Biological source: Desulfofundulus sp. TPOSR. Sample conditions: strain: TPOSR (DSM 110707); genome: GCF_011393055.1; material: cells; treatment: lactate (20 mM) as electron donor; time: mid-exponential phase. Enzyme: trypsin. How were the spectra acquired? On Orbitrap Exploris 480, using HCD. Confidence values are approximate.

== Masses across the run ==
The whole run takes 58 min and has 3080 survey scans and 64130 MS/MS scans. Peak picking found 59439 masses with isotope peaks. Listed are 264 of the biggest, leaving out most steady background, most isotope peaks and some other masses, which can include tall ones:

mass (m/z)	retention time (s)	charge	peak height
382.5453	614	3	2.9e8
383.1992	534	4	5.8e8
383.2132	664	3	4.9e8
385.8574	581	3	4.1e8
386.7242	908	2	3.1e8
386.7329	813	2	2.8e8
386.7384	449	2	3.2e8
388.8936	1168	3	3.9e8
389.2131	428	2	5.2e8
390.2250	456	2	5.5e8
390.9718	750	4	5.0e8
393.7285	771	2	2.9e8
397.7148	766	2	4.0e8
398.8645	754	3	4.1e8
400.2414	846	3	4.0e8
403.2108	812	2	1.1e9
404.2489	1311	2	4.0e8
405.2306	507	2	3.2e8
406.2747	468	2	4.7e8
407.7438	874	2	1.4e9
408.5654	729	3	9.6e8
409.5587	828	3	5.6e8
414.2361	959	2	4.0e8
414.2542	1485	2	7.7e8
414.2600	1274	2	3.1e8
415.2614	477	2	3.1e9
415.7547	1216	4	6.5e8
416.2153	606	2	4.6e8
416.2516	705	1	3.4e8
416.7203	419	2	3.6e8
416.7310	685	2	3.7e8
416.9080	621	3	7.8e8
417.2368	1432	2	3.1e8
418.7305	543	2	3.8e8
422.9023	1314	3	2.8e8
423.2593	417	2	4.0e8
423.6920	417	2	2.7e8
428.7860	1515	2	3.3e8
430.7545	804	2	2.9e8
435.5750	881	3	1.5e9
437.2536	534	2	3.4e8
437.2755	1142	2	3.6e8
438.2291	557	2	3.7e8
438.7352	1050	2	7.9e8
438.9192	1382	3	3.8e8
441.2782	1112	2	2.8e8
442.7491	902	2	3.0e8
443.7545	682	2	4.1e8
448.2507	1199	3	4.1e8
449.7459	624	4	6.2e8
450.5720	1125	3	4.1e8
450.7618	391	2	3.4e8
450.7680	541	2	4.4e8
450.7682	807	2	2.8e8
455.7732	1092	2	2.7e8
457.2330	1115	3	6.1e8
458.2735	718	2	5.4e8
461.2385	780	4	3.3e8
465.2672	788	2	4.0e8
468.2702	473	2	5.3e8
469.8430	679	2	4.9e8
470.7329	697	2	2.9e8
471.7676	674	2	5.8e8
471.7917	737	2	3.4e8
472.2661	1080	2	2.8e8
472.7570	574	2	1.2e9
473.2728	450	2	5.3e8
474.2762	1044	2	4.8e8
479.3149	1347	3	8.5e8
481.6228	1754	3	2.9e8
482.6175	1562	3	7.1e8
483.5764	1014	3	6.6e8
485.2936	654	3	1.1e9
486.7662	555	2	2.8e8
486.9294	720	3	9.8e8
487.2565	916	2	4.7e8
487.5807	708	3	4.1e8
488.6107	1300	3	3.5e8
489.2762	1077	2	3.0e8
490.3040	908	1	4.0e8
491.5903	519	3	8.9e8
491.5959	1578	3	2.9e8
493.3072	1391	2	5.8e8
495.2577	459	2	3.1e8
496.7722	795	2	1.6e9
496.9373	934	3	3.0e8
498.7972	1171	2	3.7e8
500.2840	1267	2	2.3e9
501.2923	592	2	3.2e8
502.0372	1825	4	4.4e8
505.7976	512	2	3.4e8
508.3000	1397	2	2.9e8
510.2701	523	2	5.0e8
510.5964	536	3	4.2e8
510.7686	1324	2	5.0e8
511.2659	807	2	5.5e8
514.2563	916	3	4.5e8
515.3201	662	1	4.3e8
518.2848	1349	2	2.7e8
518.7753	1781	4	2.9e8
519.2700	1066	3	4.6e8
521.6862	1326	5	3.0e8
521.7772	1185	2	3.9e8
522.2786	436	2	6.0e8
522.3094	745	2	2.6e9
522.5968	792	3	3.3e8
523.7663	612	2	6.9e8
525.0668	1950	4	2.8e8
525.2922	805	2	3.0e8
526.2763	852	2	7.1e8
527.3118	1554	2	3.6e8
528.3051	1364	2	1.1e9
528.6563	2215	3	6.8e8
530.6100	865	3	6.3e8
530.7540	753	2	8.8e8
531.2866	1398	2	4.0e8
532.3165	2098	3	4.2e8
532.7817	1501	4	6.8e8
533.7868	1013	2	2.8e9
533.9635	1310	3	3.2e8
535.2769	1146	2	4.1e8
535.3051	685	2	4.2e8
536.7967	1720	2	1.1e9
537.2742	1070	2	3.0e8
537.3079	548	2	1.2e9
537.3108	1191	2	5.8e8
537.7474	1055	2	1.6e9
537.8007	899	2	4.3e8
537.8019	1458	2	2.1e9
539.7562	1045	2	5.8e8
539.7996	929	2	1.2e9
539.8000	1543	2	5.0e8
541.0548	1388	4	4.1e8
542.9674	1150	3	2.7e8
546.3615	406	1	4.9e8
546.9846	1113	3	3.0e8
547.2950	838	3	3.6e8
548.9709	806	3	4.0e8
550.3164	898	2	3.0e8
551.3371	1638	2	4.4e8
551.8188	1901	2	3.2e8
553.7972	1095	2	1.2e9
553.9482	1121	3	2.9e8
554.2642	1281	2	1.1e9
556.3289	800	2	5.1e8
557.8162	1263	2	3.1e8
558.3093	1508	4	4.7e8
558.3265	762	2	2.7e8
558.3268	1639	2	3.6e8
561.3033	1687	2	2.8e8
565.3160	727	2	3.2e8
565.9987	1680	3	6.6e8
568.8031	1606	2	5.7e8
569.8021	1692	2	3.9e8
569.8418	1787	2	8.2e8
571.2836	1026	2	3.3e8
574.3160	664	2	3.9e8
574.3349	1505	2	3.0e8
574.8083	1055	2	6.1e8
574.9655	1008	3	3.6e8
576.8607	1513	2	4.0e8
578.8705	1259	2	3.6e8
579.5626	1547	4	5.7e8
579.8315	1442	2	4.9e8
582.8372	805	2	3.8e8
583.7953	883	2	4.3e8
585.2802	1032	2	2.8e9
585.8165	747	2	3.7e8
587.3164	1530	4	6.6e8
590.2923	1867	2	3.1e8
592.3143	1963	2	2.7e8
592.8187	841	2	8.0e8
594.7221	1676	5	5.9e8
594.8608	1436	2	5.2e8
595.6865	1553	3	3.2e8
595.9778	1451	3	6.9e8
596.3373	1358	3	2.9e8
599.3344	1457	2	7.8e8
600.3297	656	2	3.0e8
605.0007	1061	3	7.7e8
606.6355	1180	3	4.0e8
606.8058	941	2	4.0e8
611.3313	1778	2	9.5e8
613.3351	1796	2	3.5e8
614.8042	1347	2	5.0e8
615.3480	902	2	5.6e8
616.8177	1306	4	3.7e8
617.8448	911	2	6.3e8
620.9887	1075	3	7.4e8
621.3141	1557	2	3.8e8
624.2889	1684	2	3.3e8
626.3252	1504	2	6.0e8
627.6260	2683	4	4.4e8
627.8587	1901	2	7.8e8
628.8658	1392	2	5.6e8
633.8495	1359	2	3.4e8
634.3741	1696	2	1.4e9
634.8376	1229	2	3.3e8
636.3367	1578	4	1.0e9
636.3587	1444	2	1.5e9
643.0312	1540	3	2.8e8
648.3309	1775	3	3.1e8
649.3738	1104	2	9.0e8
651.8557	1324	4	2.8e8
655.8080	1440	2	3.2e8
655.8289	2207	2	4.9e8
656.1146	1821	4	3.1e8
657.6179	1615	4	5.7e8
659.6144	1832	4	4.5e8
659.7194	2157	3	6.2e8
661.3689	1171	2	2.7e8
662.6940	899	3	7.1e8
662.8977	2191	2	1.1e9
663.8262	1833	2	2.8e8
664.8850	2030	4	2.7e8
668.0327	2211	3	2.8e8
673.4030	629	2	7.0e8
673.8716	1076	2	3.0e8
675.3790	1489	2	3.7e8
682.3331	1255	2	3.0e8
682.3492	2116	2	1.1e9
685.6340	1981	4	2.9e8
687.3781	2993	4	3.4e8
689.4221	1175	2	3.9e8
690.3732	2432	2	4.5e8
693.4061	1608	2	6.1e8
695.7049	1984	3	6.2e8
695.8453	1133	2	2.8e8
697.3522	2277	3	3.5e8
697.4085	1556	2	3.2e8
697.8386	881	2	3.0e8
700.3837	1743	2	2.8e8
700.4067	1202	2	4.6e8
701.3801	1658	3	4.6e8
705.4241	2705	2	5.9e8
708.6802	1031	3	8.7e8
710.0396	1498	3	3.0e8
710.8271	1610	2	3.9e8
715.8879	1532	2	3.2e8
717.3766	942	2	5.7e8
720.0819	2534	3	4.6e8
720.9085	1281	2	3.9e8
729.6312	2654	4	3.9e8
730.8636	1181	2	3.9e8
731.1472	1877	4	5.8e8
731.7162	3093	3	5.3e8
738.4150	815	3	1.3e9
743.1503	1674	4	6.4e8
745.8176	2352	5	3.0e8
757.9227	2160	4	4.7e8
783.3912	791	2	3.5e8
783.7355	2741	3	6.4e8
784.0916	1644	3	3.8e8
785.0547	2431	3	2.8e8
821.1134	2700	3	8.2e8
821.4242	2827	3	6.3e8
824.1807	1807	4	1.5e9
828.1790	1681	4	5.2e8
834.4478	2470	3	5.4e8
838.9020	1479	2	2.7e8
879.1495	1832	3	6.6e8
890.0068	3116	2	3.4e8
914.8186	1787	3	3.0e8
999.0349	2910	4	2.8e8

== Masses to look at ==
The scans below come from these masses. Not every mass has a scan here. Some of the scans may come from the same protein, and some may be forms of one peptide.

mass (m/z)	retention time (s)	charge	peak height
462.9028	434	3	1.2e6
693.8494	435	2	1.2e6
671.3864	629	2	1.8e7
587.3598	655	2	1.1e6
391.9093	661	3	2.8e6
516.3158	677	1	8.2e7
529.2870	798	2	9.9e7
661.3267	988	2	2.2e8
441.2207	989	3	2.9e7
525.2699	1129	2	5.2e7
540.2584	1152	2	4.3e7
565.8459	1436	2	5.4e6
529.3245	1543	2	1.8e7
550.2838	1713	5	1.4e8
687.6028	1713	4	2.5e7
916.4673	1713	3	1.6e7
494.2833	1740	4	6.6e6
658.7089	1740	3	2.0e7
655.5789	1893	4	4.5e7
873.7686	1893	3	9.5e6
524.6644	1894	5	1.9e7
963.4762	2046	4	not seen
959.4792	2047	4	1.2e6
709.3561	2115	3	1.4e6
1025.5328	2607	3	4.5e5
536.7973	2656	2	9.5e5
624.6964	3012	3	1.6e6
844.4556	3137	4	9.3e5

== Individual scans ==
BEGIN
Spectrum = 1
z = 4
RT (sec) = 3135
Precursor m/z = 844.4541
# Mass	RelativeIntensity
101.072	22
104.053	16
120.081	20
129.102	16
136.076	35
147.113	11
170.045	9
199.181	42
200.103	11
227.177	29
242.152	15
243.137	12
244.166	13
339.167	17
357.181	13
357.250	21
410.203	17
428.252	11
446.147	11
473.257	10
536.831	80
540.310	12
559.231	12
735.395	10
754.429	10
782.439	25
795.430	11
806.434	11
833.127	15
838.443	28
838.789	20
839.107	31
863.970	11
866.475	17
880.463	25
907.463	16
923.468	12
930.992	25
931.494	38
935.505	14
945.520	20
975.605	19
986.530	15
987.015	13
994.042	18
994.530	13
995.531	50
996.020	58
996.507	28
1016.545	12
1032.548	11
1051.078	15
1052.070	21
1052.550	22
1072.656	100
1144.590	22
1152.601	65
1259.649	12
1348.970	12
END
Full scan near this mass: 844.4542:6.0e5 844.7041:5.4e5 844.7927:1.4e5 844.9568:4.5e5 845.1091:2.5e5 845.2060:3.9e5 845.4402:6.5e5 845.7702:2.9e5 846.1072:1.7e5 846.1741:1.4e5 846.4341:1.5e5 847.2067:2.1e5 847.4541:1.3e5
ID: QLNAILEYAQMLNELNTDDIPPTAHVLPLK
Certainty: highly likely, 90%
Competing matches: none close
Ion assignments: 1072.66 [y10]; 536.83 [y10++]; 136.08 [immonium Y]; 782.44 [b7]; 1144.59 [b10]; 101.07 [a1]; 357.25 [y3]; 945.52 [b8]; 975.61 [y9]; 994.04 [y18++]; 339.17 [b3-NH3]; 410.20 [b4-NH3]; 104.05 [immonium M]; 129.10 [y1-H2O]; 242.15 [b2]; 357.18 [internal LNE]; 540.31 [b5]; 1016.55 [b9]; 863.97 [y16-NH3++]; 147.11 [y1]

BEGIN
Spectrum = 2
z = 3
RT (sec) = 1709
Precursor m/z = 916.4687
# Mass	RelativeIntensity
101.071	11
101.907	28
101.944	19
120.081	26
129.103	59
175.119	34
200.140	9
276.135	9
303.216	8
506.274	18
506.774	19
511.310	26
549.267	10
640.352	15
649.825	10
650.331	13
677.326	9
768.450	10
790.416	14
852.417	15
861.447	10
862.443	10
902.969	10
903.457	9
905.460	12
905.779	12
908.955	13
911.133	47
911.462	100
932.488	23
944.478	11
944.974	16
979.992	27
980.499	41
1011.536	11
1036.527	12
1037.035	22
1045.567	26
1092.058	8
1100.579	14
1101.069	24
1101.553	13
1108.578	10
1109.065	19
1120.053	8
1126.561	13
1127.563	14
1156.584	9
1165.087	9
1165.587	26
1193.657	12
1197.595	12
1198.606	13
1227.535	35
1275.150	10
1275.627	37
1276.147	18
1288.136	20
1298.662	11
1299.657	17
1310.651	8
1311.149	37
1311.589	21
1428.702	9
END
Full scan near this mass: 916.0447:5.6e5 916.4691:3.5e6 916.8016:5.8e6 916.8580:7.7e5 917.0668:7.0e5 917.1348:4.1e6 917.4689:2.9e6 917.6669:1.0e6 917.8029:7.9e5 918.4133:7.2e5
ID: KAGYEQIAAIFQETADNEKEHAKR
Certainty: almost certain, 99%
Competing matches: none close
Ion assignments: 175.12 [y1]; 1045.57 [b10]; 120.08 [b3-H2O++]; 511.31 [y4]; 932.49 [b9]; 506.77 [y8++ iso1]; 506.27 [y8++]; 1299.66 [y11 iso1]; 640.35 [y5]; 1127.56 [y9 iso1]; 790.42 [b7]; 1198.61 [y10 iso1]; 1126.56 [y9]; 650.33 [y11++ iso1]; 1197.60 [y10]; 1298.66 [y11]; 1011.54 [y8]; 101.07 [immonium Q]; 862.44 [b8 iso1]; 549.27 [b5]; 768.45 [y6]; 649.83 [y11++]; 861.45 [b8]; 200.14 [b2]; 677.33 [b6]; 303.22 [y2]

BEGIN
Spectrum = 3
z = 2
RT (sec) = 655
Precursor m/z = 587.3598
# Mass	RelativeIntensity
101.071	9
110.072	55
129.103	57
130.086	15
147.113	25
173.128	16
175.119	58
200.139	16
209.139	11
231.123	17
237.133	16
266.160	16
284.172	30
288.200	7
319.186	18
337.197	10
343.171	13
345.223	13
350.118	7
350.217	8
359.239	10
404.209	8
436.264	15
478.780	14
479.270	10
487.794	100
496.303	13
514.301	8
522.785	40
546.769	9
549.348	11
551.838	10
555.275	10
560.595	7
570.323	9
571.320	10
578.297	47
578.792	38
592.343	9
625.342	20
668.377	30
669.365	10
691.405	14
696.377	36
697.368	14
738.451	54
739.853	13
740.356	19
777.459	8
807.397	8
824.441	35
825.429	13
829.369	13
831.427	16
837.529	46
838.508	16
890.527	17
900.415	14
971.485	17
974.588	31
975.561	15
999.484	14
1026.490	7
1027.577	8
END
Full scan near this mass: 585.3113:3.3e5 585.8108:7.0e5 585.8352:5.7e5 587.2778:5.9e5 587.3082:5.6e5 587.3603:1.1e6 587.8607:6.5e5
ID: AKHVLEVLHK
Certainty: almost certain, 99%
Competing matches: none close
Ion assignments: 487.79 [y8++]; 129.10 [y1-H2O]; 110.07 [immonium H]; 738.45 [y6]; 837.53 [y7]; 974.59 [y8]; 284.17 [y2]; 147.11 [y1]; 319.19 [b3-H2O]; 200.14 [b2]; 266.16 [y2-H2O]; 436.26 [b4]; 130.09 [y1-NH3]; 478.78 [y8-H2O++]; 549.35 [b5]; 337.20 [b3]; 551.84 [y9++]; 514.30 [b9++]; 777.46 [b7]; 350.22 [internal HVL]

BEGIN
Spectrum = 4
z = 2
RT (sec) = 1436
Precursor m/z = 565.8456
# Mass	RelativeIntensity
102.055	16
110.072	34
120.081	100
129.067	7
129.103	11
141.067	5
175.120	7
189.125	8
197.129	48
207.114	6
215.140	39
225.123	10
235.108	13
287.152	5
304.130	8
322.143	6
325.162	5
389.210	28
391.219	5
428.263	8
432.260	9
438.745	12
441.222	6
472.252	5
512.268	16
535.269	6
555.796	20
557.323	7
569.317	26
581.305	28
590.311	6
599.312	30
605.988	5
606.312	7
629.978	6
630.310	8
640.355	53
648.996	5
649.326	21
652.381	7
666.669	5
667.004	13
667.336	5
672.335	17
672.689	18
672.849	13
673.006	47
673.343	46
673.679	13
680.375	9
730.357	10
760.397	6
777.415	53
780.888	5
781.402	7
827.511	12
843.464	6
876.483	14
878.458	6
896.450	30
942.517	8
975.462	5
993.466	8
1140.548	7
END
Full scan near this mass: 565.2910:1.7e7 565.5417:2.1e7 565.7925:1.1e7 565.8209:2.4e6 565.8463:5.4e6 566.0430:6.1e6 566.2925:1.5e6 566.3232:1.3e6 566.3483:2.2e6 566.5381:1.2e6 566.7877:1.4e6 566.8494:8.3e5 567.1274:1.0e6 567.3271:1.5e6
ID: FRALLQNLR
Certainty: highly likely, 85%
Competing matches: something unlisted (less likely, 15%)
Ion assignments: 120.08 [immonium F]; 827.51 [y7]; 175.12 [y1]; 557.32 [precursor-NH3++]; 287.15 [b2-NH3]
Probable co-eluting peptide: ELAERVTDFSSFVHAHREK, charge 4, m/z 565.29; its peaks: 432.26 [y3]; 569.32 [y4]; 599.31 [b5]; 640.36 [y5]; 777.42 [y6]; 876.48 [y7]

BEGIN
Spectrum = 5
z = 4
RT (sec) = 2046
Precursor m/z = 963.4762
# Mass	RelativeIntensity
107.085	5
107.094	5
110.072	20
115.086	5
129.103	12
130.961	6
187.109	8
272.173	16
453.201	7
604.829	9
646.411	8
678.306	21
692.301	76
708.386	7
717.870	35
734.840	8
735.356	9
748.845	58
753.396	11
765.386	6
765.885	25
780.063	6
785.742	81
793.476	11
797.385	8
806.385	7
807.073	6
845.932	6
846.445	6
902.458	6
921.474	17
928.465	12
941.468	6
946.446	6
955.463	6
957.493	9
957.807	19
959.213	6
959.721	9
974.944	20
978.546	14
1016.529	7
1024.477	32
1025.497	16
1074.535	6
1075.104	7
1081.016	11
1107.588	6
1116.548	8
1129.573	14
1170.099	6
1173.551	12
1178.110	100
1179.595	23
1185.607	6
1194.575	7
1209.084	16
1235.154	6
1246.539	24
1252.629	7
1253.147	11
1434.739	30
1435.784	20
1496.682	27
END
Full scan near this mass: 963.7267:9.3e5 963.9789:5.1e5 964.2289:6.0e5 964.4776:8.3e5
ID: NVW(+31.99)REDEVGEHLPPEEVLANAPETEGQFFKVPR
Certainty: more likely than not, 75%
Competing matches: something unlisted (less likely, 25%)
Ion assignments: 1178.11 [y21++]; 785.74 [y21+++]; 692.30 [b11++]; 748.85 [b12++]; 717.87 [y12++]; 1024.48 [b17++]; 1434.74 [y12]; 1496.68 [b12]; 1246.54 [b10]; 110.07 [immonium H]; 974.94 [b16++]; 1209.08 [b21++]; 272.17 [y2]; 1129.57 [y20++]; 978.55 [y8]; 1173.55 [b20++]; 793.48 [y6]; 753.40 [y13++]; 1081.02 [b18++]; 604.83 [y10++]; 1116.55 [b19++]; 646.41 [y5]; 806.39 [b21+++]; 453.20 [internal PPEE]; 1016.53 [y18++]; 845.93 [y15++]; 959.21 [precursor-NH3++++]; 1107.59 [y9]

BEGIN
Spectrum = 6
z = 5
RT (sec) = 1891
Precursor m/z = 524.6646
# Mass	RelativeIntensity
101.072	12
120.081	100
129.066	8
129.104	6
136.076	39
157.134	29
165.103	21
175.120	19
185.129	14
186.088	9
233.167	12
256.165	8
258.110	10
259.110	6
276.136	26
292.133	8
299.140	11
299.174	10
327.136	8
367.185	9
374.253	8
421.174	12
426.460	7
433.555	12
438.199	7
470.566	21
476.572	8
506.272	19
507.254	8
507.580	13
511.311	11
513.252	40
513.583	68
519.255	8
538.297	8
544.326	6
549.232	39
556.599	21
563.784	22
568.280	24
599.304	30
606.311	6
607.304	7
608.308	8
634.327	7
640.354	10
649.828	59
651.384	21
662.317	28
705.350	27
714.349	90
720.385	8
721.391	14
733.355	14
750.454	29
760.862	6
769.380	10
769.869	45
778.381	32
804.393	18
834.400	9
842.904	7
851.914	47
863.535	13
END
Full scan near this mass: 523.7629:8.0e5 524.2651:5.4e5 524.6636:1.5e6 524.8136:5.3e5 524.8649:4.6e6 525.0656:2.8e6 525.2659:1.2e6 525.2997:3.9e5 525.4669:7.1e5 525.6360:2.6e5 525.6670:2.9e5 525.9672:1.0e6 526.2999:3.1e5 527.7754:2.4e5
Compared with scan 2, the neutral mass is about 128.10 Da lighter. Shared peaks include scan 2's y1, y4, y5, y8++ and y11++. Moved by the same mass: scan 2's b5 to 421.17 (b4 here), b6 to 549.23 (b5 here), b7 to 662.32 (b6 here), b8 to 733.36 (b7 here), b9 to 804.39 (b8 here).
ID: AGYEQIAAIFQETADNEKEHAKR
Certainty: almost certain, 99%
Competing matches: none close
Ion assignments: 120.08 [immonium F]; 714.35 [y12++]; 649.83 [y11++]; 851.91 [y14++]; 769.87 [y13-NH3++]; 136.08 [immonium Y]; 549.23 [b5]; 778.38 [y13++]; 599.30 [y10++]; 157.13 [internal IA-CO]; 662.32 [b6]; 705.35 [y12-H2O++]; 276.14 [internal FQ]; 568.28 [y14+++]; 563.78 [y9++]; 175.12 [y1]; 506.27 [y8++]; 804.39 [b8]; 733.36 [b7]; 185.13 [internal IA]; 433.56 [y11+++]; 421.17 [b4]; 101.07 [a2]; 511.31 [y4]; 258.11 [internal EQ]; 640.35 [y5]; 769.38 [y13-H2O++]; 374.25 [y3]; 476.57 [y12+++]; 519.26 [y13+++]; 292.13 [b3]; 129.07 [b2]; 256.17 [internal IAA]; 842.90 [y14-H2O++]; 634.33 [a6]

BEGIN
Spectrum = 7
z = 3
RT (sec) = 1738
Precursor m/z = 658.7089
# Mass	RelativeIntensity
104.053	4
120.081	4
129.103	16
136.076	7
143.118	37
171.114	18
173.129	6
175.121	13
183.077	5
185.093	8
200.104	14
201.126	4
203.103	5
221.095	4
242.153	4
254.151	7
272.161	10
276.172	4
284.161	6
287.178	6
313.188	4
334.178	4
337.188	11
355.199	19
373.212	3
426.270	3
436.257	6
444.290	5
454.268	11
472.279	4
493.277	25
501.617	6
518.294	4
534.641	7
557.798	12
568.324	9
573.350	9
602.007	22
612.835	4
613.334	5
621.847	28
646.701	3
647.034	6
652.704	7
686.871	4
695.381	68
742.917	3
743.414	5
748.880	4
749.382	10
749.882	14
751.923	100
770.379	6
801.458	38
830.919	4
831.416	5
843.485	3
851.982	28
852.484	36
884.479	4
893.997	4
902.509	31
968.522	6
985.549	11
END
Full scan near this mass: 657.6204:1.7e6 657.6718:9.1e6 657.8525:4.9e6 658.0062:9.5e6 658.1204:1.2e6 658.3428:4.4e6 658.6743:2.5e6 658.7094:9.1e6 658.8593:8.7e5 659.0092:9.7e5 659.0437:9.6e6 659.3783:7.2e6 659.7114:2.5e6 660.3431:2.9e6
ID: not identified

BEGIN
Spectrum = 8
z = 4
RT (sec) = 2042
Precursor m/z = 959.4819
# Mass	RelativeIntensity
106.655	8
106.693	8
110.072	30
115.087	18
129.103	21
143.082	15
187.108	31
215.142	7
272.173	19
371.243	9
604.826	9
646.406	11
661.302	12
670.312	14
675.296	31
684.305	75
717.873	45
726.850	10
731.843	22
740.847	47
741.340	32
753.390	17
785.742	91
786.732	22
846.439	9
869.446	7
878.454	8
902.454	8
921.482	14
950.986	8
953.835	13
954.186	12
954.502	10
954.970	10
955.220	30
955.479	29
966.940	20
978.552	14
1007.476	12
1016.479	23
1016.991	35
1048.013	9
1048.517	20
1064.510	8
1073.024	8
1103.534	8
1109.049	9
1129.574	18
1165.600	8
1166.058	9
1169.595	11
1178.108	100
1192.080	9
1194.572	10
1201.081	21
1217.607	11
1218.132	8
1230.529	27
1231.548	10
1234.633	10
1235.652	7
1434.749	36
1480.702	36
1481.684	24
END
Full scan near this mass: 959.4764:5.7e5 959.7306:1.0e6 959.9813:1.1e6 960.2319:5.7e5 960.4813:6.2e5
ID: NVW(+15.99)REDEVGEHLPPEEVLANAPETEGQFFKVPR
Certainty: less likely, 30%
Competing matches: something unlisted (more likely than not, 70%)
Ion assignments: 1178.11 [y21++]; 785.74 [y21+++]; 684.31 [b11++]; 740.85 [b12++]; 717.87 [y12++]; 1434.75 [y12]; 1480.70 [b12]; 675.30 [b11-H2O++]; 110.07 [immonium H]; 955.22 [precursor-NH3++++]; 955.48 [precursor-NH3++++ iso1]; 1230.53 [b10]; 1016.48 [b17++]; 731.84 [b12-H2O++]; 1201.08 [b21++]; 966.94 [b16++]; 272.17 [y2]; 1129.57 [y20++]; 753.39 [y13++]; 978.55 [y8]; 1007.48 [b17-H2O++]; 1169.60 [y21-NH3++]; 646.41 [y5]; 1234.63 [y22++]; 954.97 [precursor-H2O++++]; 604.83 [y10++]; 371.24 [y3]; 1192.08 [b21-H2O++]; 1073.02 [b18++]; 1064.51 [b18-NH3++]

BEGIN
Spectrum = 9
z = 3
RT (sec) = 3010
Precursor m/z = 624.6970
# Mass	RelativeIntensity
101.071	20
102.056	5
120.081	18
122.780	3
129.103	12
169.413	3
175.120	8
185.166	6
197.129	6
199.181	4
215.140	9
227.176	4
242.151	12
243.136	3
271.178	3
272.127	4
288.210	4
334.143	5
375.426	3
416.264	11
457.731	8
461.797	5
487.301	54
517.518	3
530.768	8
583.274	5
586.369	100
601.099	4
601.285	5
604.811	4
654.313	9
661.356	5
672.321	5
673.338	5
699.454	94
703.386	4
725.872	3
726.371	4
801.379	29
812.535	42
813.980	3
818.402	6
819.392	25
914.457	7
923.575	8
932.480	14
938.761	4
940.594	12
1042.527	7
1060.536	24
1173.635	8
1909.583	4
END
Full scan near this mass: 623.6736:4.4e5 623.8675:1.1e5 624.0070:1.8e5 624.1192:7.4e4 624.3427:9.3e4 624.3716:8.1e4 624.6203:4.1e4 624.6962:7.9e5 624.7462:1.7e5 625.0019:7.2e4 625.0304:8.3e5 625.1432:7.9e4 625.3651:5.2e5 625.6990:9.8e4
ID: ELDKDAFLQILVAQLR
Certainty: almost certain, 99%
Competing matches: none close
Ion assignments: 586.37 [y5]; 699.45 [y6]; 487.30 [y4]; 812.54 [y7]; 801.38 [b7-H2O]; 819.39 [b7]; 1060.54 [b9]; 101.07 [immonium Q]; 120.08 [immonium F]; 932.48 [b8]; 940.59 [y8]; 242.15 [internal LQ]; 416.26 [y3]; 654.31 [b6-H2O]; 215.14 [a2]; 1173.64 [b10]; 175.12 [y1]; 923.58 [y8-NH3]; 530.77 [b9++]; 457.73 [b8-H2O++]; 914.46 [b8-H2O]; 1042.53 [b9-H2O]; 672.32 [b6]; 334.14 [internal DAF]; 102.06 [a1]; 583.27 [b5-H2O]; 601.29 [b5]; 227.18 [internal IL]; 199.18 [internal IL-CO]; 243.14 [b2]; 271.18 [y2-NH3]

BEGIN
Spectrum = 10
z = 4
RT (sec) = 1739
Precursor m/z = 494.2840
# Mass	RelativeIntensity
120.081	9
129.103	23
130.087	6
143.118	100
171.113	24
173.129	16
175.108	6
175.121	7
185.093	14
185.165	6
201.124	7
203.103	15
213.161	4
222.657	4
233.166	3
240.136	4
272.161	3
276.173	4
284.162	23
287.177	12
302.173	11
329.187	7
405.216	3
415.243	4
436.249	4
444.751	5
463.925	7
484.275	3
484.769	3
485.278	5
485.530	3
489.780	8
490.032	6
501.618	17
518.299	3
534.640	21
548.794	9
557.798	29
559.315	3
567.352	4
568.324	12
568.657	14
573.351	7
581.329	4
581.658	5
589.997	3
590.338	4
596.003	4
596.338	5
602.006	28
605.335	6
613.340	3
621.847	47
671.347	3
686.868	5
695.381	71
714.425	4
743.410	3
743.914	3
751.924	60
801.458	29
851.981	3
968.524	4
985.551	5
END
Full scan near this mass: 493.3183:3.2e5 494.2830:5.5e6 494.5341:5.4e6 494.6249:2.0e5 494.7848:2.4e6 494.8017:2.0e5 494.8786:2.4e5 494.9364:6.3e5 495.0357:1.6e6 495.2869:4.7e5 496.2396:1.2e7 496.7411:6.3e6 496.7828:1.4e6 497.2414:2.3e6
ID: no peptide assigned

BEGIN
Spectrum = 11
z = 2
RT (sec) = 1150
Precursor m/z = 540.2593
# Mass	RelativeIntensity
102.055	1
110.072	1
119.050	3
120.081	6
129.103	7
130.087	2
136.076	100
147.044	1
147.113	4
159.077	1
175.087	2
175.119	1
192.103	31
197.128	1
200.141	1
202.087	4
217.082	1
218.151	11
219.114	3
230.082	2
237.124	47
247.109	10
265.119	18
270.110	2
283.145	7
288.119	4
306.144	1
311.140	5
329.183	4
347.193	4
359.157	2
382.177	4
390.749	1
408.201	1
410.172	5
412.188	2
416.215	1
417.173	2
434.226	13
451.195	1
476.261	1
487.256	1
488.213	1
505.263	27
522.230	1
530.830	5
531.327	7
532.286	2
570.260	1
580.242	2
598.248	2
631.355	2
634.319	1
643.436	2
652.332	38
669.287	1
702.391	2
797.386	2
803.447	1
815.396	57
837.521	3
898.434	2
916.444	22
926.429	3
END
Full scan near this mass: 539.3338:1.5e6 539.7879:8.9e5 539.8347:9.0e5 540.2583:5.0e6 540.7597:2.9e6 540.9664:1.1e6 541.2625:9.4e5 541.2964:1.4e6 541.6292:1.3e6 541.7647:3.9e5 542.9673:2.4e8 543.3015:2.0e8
ID: YTYFASEAK
Certainty: almost certain, 99%
Competing matches: none close
Ion assignments: 136.08 [immonium Y]; 815.40 [y7]; 237.12 [a2]; 652.33 [y6]; 505.26 [y5]; 916.44 [y8]; 265.12 [b2]; 434.23 [y4]; 218.15 [y2]; 247.11 [b2-H2O]; 283.15 [internal YF-CO]; 129.10 [y1-H2O]; 120.08 [immonium F]; 410.17 [b3-H2O]; 311.14 [internal YF]; 147.11 [y1]; 288.12 [internal ASE]; 347.19 [y3]; 382.18 [internal YFA]; 329.18 [y3-H2O]; 219.11 [internal FA]; 359.16 [internal ASEA]; 270.11 [internal ASE-H2O]; 797.39 [y7-H2O]; 412.19 [internal TYF]; 130.09 [y1-NH3]; 898.43 [y8-H2O]; 200.14 [y2-H2O]; 408.20 [y7++]; 217.08 [internal SE]; 416.22 [y4-H2O]; 634.32 [y6-H2O]; 487.26 [y5-H2O]; 102.06 [immonium E]; 306.14 [internal FAS]; 159.08 [internal AS]

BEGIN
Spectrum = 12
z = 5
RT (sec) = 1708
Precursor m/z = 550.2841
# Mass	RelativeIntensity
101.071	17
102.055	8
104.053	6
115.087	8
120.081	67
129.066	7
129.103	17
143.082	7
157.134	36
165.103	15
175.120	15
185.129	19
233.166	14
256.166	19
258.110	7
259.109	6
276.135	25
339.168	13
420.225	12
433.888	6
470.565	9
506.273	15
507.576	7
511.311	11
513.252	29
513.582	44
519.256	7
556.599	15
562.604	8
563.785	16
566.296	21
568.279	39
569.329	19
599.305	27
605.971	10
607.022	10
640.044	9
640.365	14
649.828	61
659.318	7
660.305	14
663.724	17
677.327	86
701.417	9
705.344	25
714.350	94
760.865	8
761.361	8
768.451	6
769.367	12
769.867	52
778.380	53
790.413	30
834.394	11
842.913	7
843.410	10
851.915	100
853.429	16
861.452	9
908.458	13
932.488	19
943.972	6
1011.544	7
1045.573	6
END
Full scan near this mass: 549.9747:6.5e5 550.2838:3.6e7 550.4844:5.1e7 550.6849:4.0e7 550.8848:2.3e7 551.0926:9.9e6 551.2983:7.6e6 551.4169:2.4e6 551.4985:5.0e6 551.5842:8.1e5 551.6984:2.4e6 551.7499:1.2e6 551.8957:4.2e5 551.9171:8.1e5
Same neutral mass as scan 2, in a different charge state and at about the same time. Shared peaks include that scan's b9, b10, y1, y4, y6, y8, y8++ and y11++.
ID: KAGYEQIAAIFQETADNEKEHAKR
Certainty: almost certain, 99%
Competing matches: none close
Ion assignments: 851.92 [y14++]; 714.35 [y12++]; 677.33 [b6]; 120.08 [b3-H2O++]; 649.83 [y11++]; 778.38 [y13++]; 769.87 [y13-NH3++]; 568.28 [y14+++]; 157.13 [internal IA-CO]; 790.41 [b7]; 599.31 [y10++]; 276.14 [internal FQ]; 705.34 [y12-H2O++]; 932.49 [b9]; 256.17 [internal IAA]; 185.13 [internal IA]; 101.07 [immonium Q]; 563.79 [y9++]; 175.12 [y1]; 506.27 [y8++]; 660.31 [b6-NH3]; 908.46 [y15++]; 339.17 [b6++]; 420.23 [b4]; 511.31 [y4]; 843.41 [y14-H2O++ iso1]; 605.97 [y15+++]; 861.45 [b8]; 102.06 [immonium E]; 115.09 [internal AA-CO]; 258.11 [internal EQ]; 129.07 [internal AG]; 659.32 [b6-H2O]; 1011.54 [y8]; 143.08 [internal AA]; 519.26 [y13+++]; 842.91 [y14-H2O++]; 768.45 [y6]; 943.97 [y16++]; 1045.57 [b10]

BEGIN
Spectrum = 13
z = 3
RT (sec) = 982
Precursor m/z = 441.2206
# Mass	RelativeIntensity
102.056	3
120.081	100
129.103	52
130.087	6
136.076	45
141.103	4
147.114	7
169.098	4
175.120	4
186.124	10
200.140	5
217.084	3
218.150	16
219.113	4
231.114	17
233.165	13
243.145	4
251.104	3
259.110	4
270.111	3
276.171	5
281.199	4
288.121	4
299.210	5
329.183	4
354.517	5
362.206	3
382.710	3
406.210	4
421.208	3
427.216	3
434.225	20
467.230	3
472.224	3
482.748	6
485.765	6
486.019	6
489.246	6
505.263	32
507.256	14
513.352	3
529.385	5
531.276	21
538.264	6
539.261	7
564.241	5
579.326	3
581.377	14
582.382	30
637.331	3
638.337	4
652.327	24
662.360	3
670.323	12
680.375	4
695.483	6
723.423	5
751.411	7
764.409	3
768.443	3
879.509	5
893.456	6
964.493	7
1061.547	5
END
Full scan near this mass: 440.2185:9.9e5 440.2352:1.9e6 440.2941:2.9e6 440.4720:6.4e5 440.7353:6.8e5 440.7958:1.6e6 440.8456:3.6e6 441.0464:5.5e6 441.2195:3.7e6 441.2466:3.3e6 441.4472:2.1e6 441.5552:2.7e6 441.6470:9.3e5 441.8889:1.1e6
Against scan 11, the neutral mass is about 242.14 Da heavier. The peaks in common include that scan's y1, y2, y4, y5 and y6. Shifted by that mass: scan 11's b2 to 507.26 (b4 here).
ID: NKYTYFASEAK
Certainty: almost certain, 99%
Competing matches: none close
Ion assignments: 120.08 [immonium F]; 129.10 [y1-H2O]; 136.08 [immonium Y]; 505.26 [y5]; 652.33 [y6]; 434.23 [y4]; 218.15 [y2]; 507.26 [b4]; 670.32 [b5]; 147.11 [y1]; 489.25 [b4-H2O]; 130.09 [y1-NH3]; 200.14 [y2-H2O]; 329.18 [y3-H2O]; 406.21 [b3]; 288.12 [internal ASE]; 219.11 [internal FA]; 243.15 [b2]; 102.06 [immonium E]; 217.08 [internal SE]; 270.11 [internal ASE-H2O]

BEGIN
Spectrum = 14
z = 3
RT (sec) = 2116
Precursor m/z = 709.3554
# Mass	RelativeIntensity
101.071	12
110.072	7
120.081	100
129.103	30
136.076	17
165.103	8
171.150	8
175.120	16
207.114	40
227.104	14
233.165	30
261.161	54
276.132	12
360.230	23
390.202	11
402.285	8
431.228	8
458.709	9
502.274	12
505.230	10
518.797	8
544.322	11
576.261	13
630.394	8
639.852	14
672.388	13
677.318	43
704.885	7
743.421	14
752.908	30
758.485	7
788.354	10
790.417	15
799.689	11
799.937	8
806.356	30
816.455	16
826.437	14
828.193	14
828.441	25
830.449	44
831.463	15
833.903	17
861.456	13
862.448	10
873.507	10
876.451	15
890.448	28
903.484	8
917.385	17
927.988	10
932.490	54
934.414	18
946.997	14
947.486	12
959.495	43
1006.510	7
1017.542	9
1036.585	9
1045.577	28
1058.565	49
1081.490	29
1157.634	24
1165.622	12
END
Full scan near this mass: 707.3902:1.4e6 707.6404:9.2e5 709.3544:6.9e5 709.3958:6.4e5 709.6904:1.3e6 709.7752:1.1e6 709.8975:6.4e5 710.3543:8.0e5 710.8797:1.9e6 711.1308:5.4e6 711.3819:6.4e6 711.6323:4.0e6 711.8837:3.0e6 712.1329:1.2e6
Relative to scan 12, this peptide measures about 621.34 Da lighter. Recurring here: that scan's b7, b8, b9 and b10. Shifted by that mass: that scan's y8 to 390.20 (y3 here).
ID: KAGYEQIAAIFQETADNEK
Certainty: almost certain, 99%
Competing matches: none close
Ion assignments: 120.08 [immonium F]; 932.49 [b9]; 806.36 [y7]; 129.10 [y1-H2O]; 1081.49 [y9]; 1045.58 [b10]; 934.41 [y8]; 917.39 [y8-NH3]; 136.08 [immonium Y]; 790.42 [b7]; 576.26 [y5]; 861.46 [b8]; 101.07 [immonium Q]; 390.20 [y3]; 505.23 [y4]; 788.35 [y7-H2O]; 458.71 [y8-H2O++]; 431.23 [b8++]

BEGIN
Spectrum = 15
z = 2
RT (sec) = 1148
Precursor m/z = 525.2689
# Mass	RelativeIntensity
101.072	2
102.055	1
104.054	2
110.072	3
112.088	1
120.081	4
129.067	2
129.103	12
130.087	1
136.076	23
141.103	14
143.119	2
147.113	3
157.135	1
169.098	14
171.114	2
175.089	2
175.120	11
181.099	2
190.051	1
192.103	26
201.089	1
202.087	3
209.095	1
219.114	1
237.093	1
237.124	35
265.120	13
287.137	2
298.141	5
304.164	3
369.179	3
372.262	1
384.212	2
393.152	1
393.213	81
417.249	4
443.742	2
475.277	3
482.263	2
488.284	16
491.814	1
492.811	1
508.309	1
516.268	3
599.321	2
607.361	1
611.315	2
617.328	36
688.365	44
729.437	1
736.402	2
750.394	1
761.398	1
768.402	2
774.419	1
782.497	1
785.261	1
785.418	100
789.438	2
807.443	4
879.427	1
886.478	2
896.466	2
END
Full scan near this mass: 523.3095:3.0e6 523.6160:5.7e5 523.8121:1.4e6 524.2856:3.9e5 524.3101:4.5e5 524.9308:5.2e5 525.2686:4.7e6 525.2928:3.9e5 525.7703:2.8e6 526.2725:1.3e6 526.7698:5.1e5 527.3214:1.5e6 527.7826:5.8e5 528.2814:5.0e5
ID: YTPAEALER
Certainty: almost certain, 99%
Competing matches: none close
Ion assignments: 785.42 [y7]; 393.21 [y7++]; 688.37 [y6]; 617.33 [y5]; 237.12 [a2]; 136.08 [immonium Y]; 488.28 [y4]; 141.10 [internal PA-CO]; 169.10 [internal PA]; 265.12 [b2]; 175.12 [y1]; 298.14 [internal PAE]; 417.25 [y3]; 369.18 [internal PAEA]; 304.16 [y2]; 516.27 [precursor-H2O++]; 384.21 [y7-H2O++]; 599.32 [y5-H2O]; 482.26 [internal PAEAL]; 287.14 [y2-NH3]; 201.09 [internal AE]; 102.06 [immonium E]; 112.09 [immonium R-NH3]

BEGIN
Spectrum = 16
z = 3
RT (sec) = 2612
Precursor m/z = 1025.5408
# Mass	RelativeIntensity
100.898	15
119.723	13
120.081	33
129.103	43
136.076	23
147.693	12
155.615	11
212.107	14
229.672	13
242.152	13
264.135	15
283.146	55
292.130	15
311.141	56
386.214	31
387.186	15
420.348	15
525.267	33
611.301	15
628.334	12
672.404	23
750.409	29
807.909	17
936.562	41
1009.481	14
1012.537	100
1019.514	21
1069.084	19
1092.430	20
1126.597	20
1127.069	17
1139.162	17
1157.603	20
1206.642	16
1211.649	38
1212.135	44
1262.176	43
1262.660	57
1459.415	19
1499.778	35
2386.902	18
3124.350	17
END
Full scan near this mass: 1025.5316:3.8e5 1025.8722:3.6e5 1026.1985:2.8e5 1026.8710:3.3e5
ID: YFLQTGLDIPQAIDPVDHDPIQIVPNR
Certainty: highly likely, 90%
Competing matches: none close
Ion assignments: 1012.54 [y18++]; 311.14 [b2]; 283.15 [a2]; 1262.18 [y23++]; 936.56 [y8]; 1211.65 [y22++]; 1499.78 [y13]; 525.27 [internal PQAID]; 120.08 [immonium F]; 386.21 [y3]; 750.41 [y13++]; 136.08 [immonium Y]; 1019.51 [precursor-H2O+++]; 1126.60 [y20++]; 1069.08 [y19++]; 807.91 [y14++]; 242.15 [internal LQ]

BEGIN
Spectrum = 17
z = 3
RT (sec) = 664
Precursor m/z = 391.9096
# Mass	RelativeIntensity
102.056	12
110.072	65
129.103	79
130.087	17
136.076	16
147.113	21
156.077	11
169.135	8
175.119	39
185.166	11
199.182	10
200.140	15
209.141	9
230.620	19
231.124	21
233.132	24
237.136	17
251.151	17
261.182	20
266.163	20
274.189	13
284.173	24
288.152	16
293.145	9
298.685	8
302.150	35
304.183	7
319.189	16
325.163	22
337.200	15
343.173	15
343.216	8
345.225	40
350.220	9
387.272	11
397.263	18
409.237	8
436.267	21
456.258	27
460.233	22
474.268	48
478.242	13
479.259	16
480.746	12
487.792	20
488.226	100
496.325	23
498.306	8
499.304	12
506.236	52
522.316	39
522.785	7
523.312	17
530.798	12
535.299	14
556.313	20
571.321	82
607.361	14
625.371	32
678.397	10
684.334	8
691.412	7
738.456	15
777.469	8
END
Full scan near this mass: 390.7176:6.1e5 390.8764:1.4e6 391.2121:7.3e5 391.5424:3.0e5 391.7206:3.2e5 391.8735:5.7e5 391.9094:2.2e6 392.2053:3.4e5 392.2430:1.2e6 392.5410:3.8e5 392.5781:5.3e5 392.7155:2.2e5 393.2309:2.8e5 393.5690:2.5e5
Same neutral mass as scan 3, in a different charge state and at about the same time. The peaks in common include that scan's b2, b3, b4, b7, y1, y2, y6 and y8++.
ID: AKHVLEVLHK
Certainty: almost certain, 99%
Competing matches: none close
Ion assignments: 129.10 [y1-H2O]; 110.07 [immonium H]; 625.37 [y5]; 284.17 [y2]; 496.33 [y4]; 436.27 [b4]; 147.11 [y1]; 266.16 [y2-H2O]; 487.79 [y8++]; 397.26 [y3]; 130.09 [y1-NH3]; 319.19 [b3-H2O]; 337.20 [b3]; 200.14 [b2]; 738.46 [y6]; 607.36 [y5-H2O]; 102.06 [immonium E]; 678.40 [b6]; 350.22 [internal HVL]; 777.47 [b7]; 304.18 [y5-H2O++]

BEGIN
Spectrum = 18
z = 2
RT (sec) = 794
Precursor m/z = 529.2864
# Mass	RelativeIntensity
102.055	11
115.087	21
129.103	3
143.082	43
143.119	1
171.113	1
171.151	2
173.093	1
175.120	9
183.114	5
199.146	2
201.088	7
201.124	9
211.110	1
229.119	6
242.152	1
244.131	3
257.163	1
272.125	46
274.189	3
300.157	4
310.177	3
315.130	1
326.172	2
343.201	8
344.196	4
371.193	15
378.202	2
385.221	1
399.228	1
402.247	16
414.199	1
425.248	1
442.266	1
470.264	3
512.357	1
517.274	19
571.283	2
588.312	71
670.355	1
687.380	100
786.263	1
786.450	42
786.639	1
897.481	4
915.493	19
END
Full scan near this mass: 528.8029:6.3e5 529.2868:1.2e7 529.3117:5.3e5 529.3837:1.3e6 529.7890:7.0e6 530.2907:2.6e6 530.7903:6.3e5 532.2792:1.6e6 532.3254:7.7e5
ID: AAEVVADQVR
Certainty: almost certain, 99%
Competing matches: none close
Ion assignments: 687.38 [y6]; 588.31 [y5]; 272.13 [b3]; 143.08 [b2]; 786.45 [y7]; 115.09 [a2]; 915.49 [y8]; 517.27 [y4]; 402.25 [y3]; 371.19 [b4]; 102.06 [immonium E]; 201.12 [internal EV-CO]; 175.12 [y1]; 343.20 [a4]; 201.09 [internal AE]; 229.12 [internal EV]; 300.16 [internal AEV]; 344.20 [y6++]; 897.48 [y8-H2O]; 244.13 [a3]; 274.19 [y2]; 470.26 [b5]; 171.15 [internal VV-CO]; 571.28 [y5-NH3]; 199.15 [internal VV]; 385.22 [y3-NH3]; 173.09 [internal AE-CO]; 399.23 [internal AEVV]; 211.11 [internal EV-H2O]; 414.20 [internal VADQ]; 315.13 [internal ADQ]; 171.11 [internal VA]; 670.36 [y6-NH3]; 442.27 [a5]; 143.12 [internal VA-CO]; 257.16 [y2-NH3]

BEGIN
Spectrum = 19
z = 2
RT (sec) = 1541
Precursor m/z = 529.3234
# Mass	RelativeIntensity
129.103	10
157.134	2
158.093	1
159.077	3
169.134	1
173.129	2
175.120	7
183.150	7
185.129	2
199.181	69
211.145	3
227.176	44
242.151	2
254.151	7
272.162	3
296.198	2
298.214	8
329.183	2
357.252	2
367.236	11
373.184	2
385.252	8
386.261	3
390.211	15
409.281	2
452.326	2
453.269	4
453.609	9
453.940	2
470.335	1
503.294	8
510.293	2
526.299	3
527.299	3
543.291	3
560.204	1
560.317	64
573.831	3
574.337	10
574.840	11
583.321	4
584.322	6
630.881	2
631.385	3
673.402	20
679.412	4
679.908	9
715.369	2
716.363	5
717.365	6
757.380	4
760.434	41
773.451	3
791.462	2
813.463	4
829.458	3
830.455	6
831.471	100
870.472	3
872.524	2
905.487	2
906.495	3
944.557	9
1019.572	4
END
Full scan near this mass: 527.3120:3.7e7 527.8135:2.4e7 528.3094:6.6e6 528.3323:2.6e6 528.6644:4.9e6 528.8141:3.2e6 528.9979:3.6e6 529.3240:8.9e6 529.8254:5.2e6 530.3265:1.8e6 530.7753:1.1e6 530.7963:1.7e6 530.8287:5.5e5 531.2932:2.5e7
ID: LLASIGIGSAR
Certainty: almost certain, 99%
Competing matches: none close
Ion assignments: 831.47 [y9]; 199.18 [a2]; 560.32 [y6]; 227.18 [b2]; 760.43 [y8]; 673.40 [y7]; 390.21 [y4]; 367.24 [b4-H2O]; 944.56 [y10]; 298.21 [b3]; 503.29 [y5]; 175.12 [y1]; 254.15 [internal LAS-H2O]; 813.46 [y9-H2O]; 272.16 [internal LAS]; 543.29 [y6-NH3]; 159.08 [internal AS]; 185.13 [internal LA]; 329.18 [internal ASIG]; 373.18 [y4-NH3]; 157.13 [internal LA-CO]; 158.09 [y1-NH3]

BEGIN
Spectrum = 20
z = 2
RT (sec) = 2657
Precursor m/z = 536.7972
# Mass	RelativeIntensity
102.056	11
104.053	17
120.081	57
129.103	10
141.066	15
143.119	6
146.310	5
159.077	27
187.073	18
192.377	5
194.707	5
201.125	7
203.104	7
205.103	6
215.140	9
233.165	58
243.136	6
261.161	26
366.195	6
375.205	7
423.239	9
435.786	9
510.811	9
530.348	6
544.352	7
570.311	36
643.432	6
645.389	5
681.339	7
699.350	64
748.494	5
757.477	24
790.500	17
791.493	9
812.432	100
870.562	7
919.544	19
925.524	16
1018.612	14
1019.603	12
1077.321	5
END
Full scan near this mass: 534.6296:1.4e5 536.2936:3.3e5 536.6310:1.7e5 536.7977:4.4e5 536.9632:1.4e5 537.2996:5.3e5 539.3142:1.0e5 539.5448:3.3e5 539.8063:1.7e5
ID: FLIEFFTR
Certainty: almost certain, 99%
Competing matches: none close
Ion assignments: 812.43 [y6]; 699.35 [y5]; 233.17 [a2]; 120.08 [immonium F]; 570.31 [y4]; 261.16 [b2]; 925.52 [y7]; 102.06 [immonium E]; 215.14 [internal IE-CO]; 423.24 [y3]; 681.34 [y5-H2O]; 243.14 [internal IE]

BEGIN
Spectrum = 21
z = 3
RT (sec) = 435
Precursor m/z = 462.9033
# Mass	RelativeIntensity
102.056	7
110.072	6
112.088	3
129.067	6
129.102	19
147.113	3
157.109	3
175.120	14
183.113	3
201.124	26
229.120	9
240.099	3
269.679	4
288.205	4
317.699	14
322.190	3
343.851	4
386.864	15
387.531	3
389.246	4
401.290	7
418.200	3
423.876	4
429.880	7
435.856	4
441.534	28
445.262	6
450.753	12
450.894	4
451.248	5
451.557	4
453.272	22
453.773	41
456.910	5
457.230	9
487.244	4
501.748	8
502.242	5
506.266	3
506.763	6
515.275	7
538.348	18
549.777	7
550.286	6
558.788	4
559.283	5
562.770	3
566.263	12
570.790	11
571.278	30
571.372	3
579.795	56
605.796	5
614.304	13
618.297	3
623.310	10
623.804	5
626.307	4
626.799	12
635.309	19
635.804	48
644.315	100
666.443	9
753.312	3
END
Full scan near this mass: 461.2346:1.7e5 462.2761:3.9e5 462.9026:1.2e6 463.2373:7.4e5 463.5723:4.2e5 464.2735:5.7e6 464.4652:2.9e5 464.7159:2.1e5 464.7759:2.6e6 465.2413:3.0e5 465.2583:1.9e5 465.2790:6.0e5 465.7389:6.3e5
ID: VEEEHERRFR
Certainty: almost certain, 99%
Competing matches: none close
Ion assignments: 644.32 [y9++]; 579.80 [y8++]; 635.80 [y9-NH3++]; 571.28 [y8-NH3++]; 201.12 [a2]; 635.31 [y9-H2O++]; 386.86 [y8+++]; 175.12 [y1]; 317.70 [y4++]; 450.75 [y6++]; 570.79 [y8-H2O++]; 457.23 [precursor-NH3+++]; 229.12 [b2]; 102.06 [immonium E]; 515.28 [y7++]; 429.88 [y9+++]; 110.07 [immonium H]; 506.76 [y7-NH3++]; 343.85 [y7+++]; 506.27 [y7-H2O++]; 322.19 [y2]; 112.09 [immonium R-NH3]; 157.11 [y1-H2O]; 753.31 [b6]

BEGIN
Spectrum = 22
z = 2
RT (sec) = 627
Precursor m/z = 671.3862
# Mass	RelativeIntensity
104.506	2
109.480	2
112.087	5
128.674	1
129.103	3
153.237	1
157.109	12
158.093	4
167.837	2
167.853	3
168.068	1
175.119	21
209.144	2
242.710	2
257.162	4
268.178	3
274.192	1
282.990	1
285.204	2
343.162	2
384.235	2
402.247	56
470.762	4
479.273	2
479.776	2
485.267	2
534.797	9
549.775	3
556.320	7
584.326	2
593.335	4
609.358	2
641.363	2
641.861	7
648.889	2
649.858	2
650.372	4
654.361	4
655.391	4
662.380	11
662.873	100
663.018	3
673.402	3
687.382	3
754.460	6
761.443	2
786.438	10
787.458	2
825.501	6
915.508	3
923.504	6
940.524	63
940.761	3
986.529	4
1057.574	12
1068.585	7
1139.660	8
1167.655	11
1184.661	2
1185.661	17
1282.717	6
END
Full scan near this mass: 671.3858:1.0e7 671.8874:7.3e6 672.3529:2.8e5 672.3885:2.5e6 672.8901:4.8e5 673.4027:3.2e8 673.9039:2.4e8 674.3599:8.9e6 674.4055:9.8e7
Against scan 18, the neutral mass is about 284.20 Da heavier. Recurring here: scan 18's y1, y2, y3 and y6. Moved by the same mass: that scan's b3 to 556.32 (b5 here), b4 to 655.39 (b6 here), b5 to 754.46 (b7 here).
ID: RKAAEVVADQVR
Certainty: almost certain, 99%
Competing matches: none close
Ion assignments: 662.87 [precursor-NH3++]; 940.52 [b9]; 402.25 [y3]; 175.12 [y1]; 1185.66 [y11]; 157.11 [y1-H2O]; 1057.57 [y10]; 1167.66 [b11]; 662.38 [precursor-H2O++]; 534.80 [b10++]; 1139.66 [a11]; 1068.59 [b10]; 556.32 [b5]; 754.46 [b7]; 923.50 [b9-NH3]; 825.50 [b8]; 112.09 [immonium R-NH3]; 593.34 [y11++]; 257.16 [y2-NH3]; 655.39 [b6]; 986.53 [y9]; 470.76 [b9++]; 158.09 [y1-NH3]; 687.38 [y6]; 268.18 [b2-NH3]; 285.20 [b2]; 584.33 [b11++]; 384.24 [y3-H2O]; 343.16 [internal DQV]; 274.19 [y2]

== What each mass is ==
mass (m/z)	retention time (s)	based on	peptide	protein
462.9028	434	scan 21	VEEEHERRFR	Rubrerythrin (A0A1M6LTK3)
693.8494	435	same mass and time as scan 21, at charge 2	VEEEHERRFR	Rubrerythrin (A0A1M6LTK3)
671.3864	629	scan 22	RKAAEVVADQVR	ssb
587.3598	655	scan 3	AKHVLEVLHK	Uncharacterized protein (A0A1M6II45)
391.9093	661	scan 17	AKHVLEVLHK	Uncharacterized protein (A0A1M6II45)
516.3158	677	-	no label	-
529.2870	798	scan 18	AAEVVADQVR	ssb
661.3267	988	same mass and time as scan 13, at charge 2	NKYTYFASEAK	Rubrerythrin (A0A1M6LTK3)
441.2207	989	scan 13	NKYTYFASEAK	Rubrerythrin (A0A1M6LTK3)
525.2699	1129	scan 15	YTPAEALER	Uncharacterized protein (A0A1M6I145)
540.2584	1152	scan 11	YTYFASEAK	Rubrerythrin (A0A1M6LTK3)
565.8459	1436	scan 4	FRALLQNLR	Rubrerythrin (A0A1M6LTK3)
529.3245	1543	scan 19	LLASIGIGSAR	Sporulation-control protein (A0A1M6ARB1)
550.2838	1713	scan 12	KAGYEQIAAIFQETADNEKEHAKR	Rubrerythrin (A0A1M6LTK3)
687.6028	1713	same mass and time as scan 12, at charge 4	KAGYEQIAAIFQETADNEKEHAKR	Rubrerythrin (A0A1M6LTK3)
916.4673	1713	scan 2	KAGYEQIAAIFQETADNEKEHAKR	Rubrerythrin (A0A1M6LTK3)
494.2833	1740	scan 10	no label	-
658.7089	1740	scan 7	no label	-
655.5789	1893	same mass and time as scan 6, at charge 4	AGYEQIAAIFQETADNEKEHAKR	Rubrerythrin (A0A1M6LTK3)
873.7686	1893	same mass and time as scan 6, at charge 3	AGYEQIAAIFQETADNEKEHAKR	Rubrerythrin (A0A1M6LTK3)
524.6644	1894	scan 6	AGYEQIAAIFQETADNEKEHAKR	Rubrerythrin (A0A1M6LTK3)
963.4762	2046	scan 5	NVW(+31.99)REDEVGEHLPPEEVLANAPETEGQFFKVPR (uncertain)	gatC, if the peptide is right
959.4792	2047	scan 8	NVW(+15.99)REDEVGEHLPPEEVLANAPETEGQFFKVPR (only a guess)	gatC, if the peptide is right
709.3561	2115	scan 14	KAGYEQIAAIFQETADNEK	Rubrerythrin (A0A1M6LTK3)
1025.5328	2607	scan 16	YFLQTGLDIPQAIDPVDHDPIQIVPNR	Sporulation-control protein (A0A1M6ARB1)
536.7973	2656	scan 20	FLIEFFTR	Uncharacterized protein (A0A1M6II45)
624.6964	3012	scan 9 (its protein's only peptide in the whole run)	ELDKDAFLQILVAQLR	Flagellar basal-body rod modification protein FlgD (A0A1M6FWW4) (rests on one peptide)
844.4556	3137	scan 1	QLNAILEYAQMLNELNTDDIPPTAHVLPLK	gatC

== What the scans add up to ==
- Scans 2, 4, 6, 11, 12, 13, 14 and 21: 7 peptides of Rubrerythrin (SAMN02745219_03239, A0A1M6LTK3, Desulfofundulus thermosubterraneus). These scans cover residues 25-59 and 114-130 of its 178 residues.
- Scans 3, 17 and 20: 2 peptides of Uncharacterized protein (SAMN02745219_02334, A0A1M6II45, Desulfofundulus thermosubterraneus). These scans cover residues 76-83 and 91-100 of its 114 residues.
- Scans 16 and 19: 2 peptides of Sporulation-control protein (SAMN02745219_00241, A0A1M6ARB1, Desulfofundulus thermosubterraneus). These scans cover residues 5-15 and 110-136 of its 229 residues.
- Scans 18 and 22: 2 peptides of Single-stranded DNA-binding protein (ssb, A0A6N7IU33, Desulfofundulus thermobenzoicus). These scans cover residues 90-101 of its 140 residues.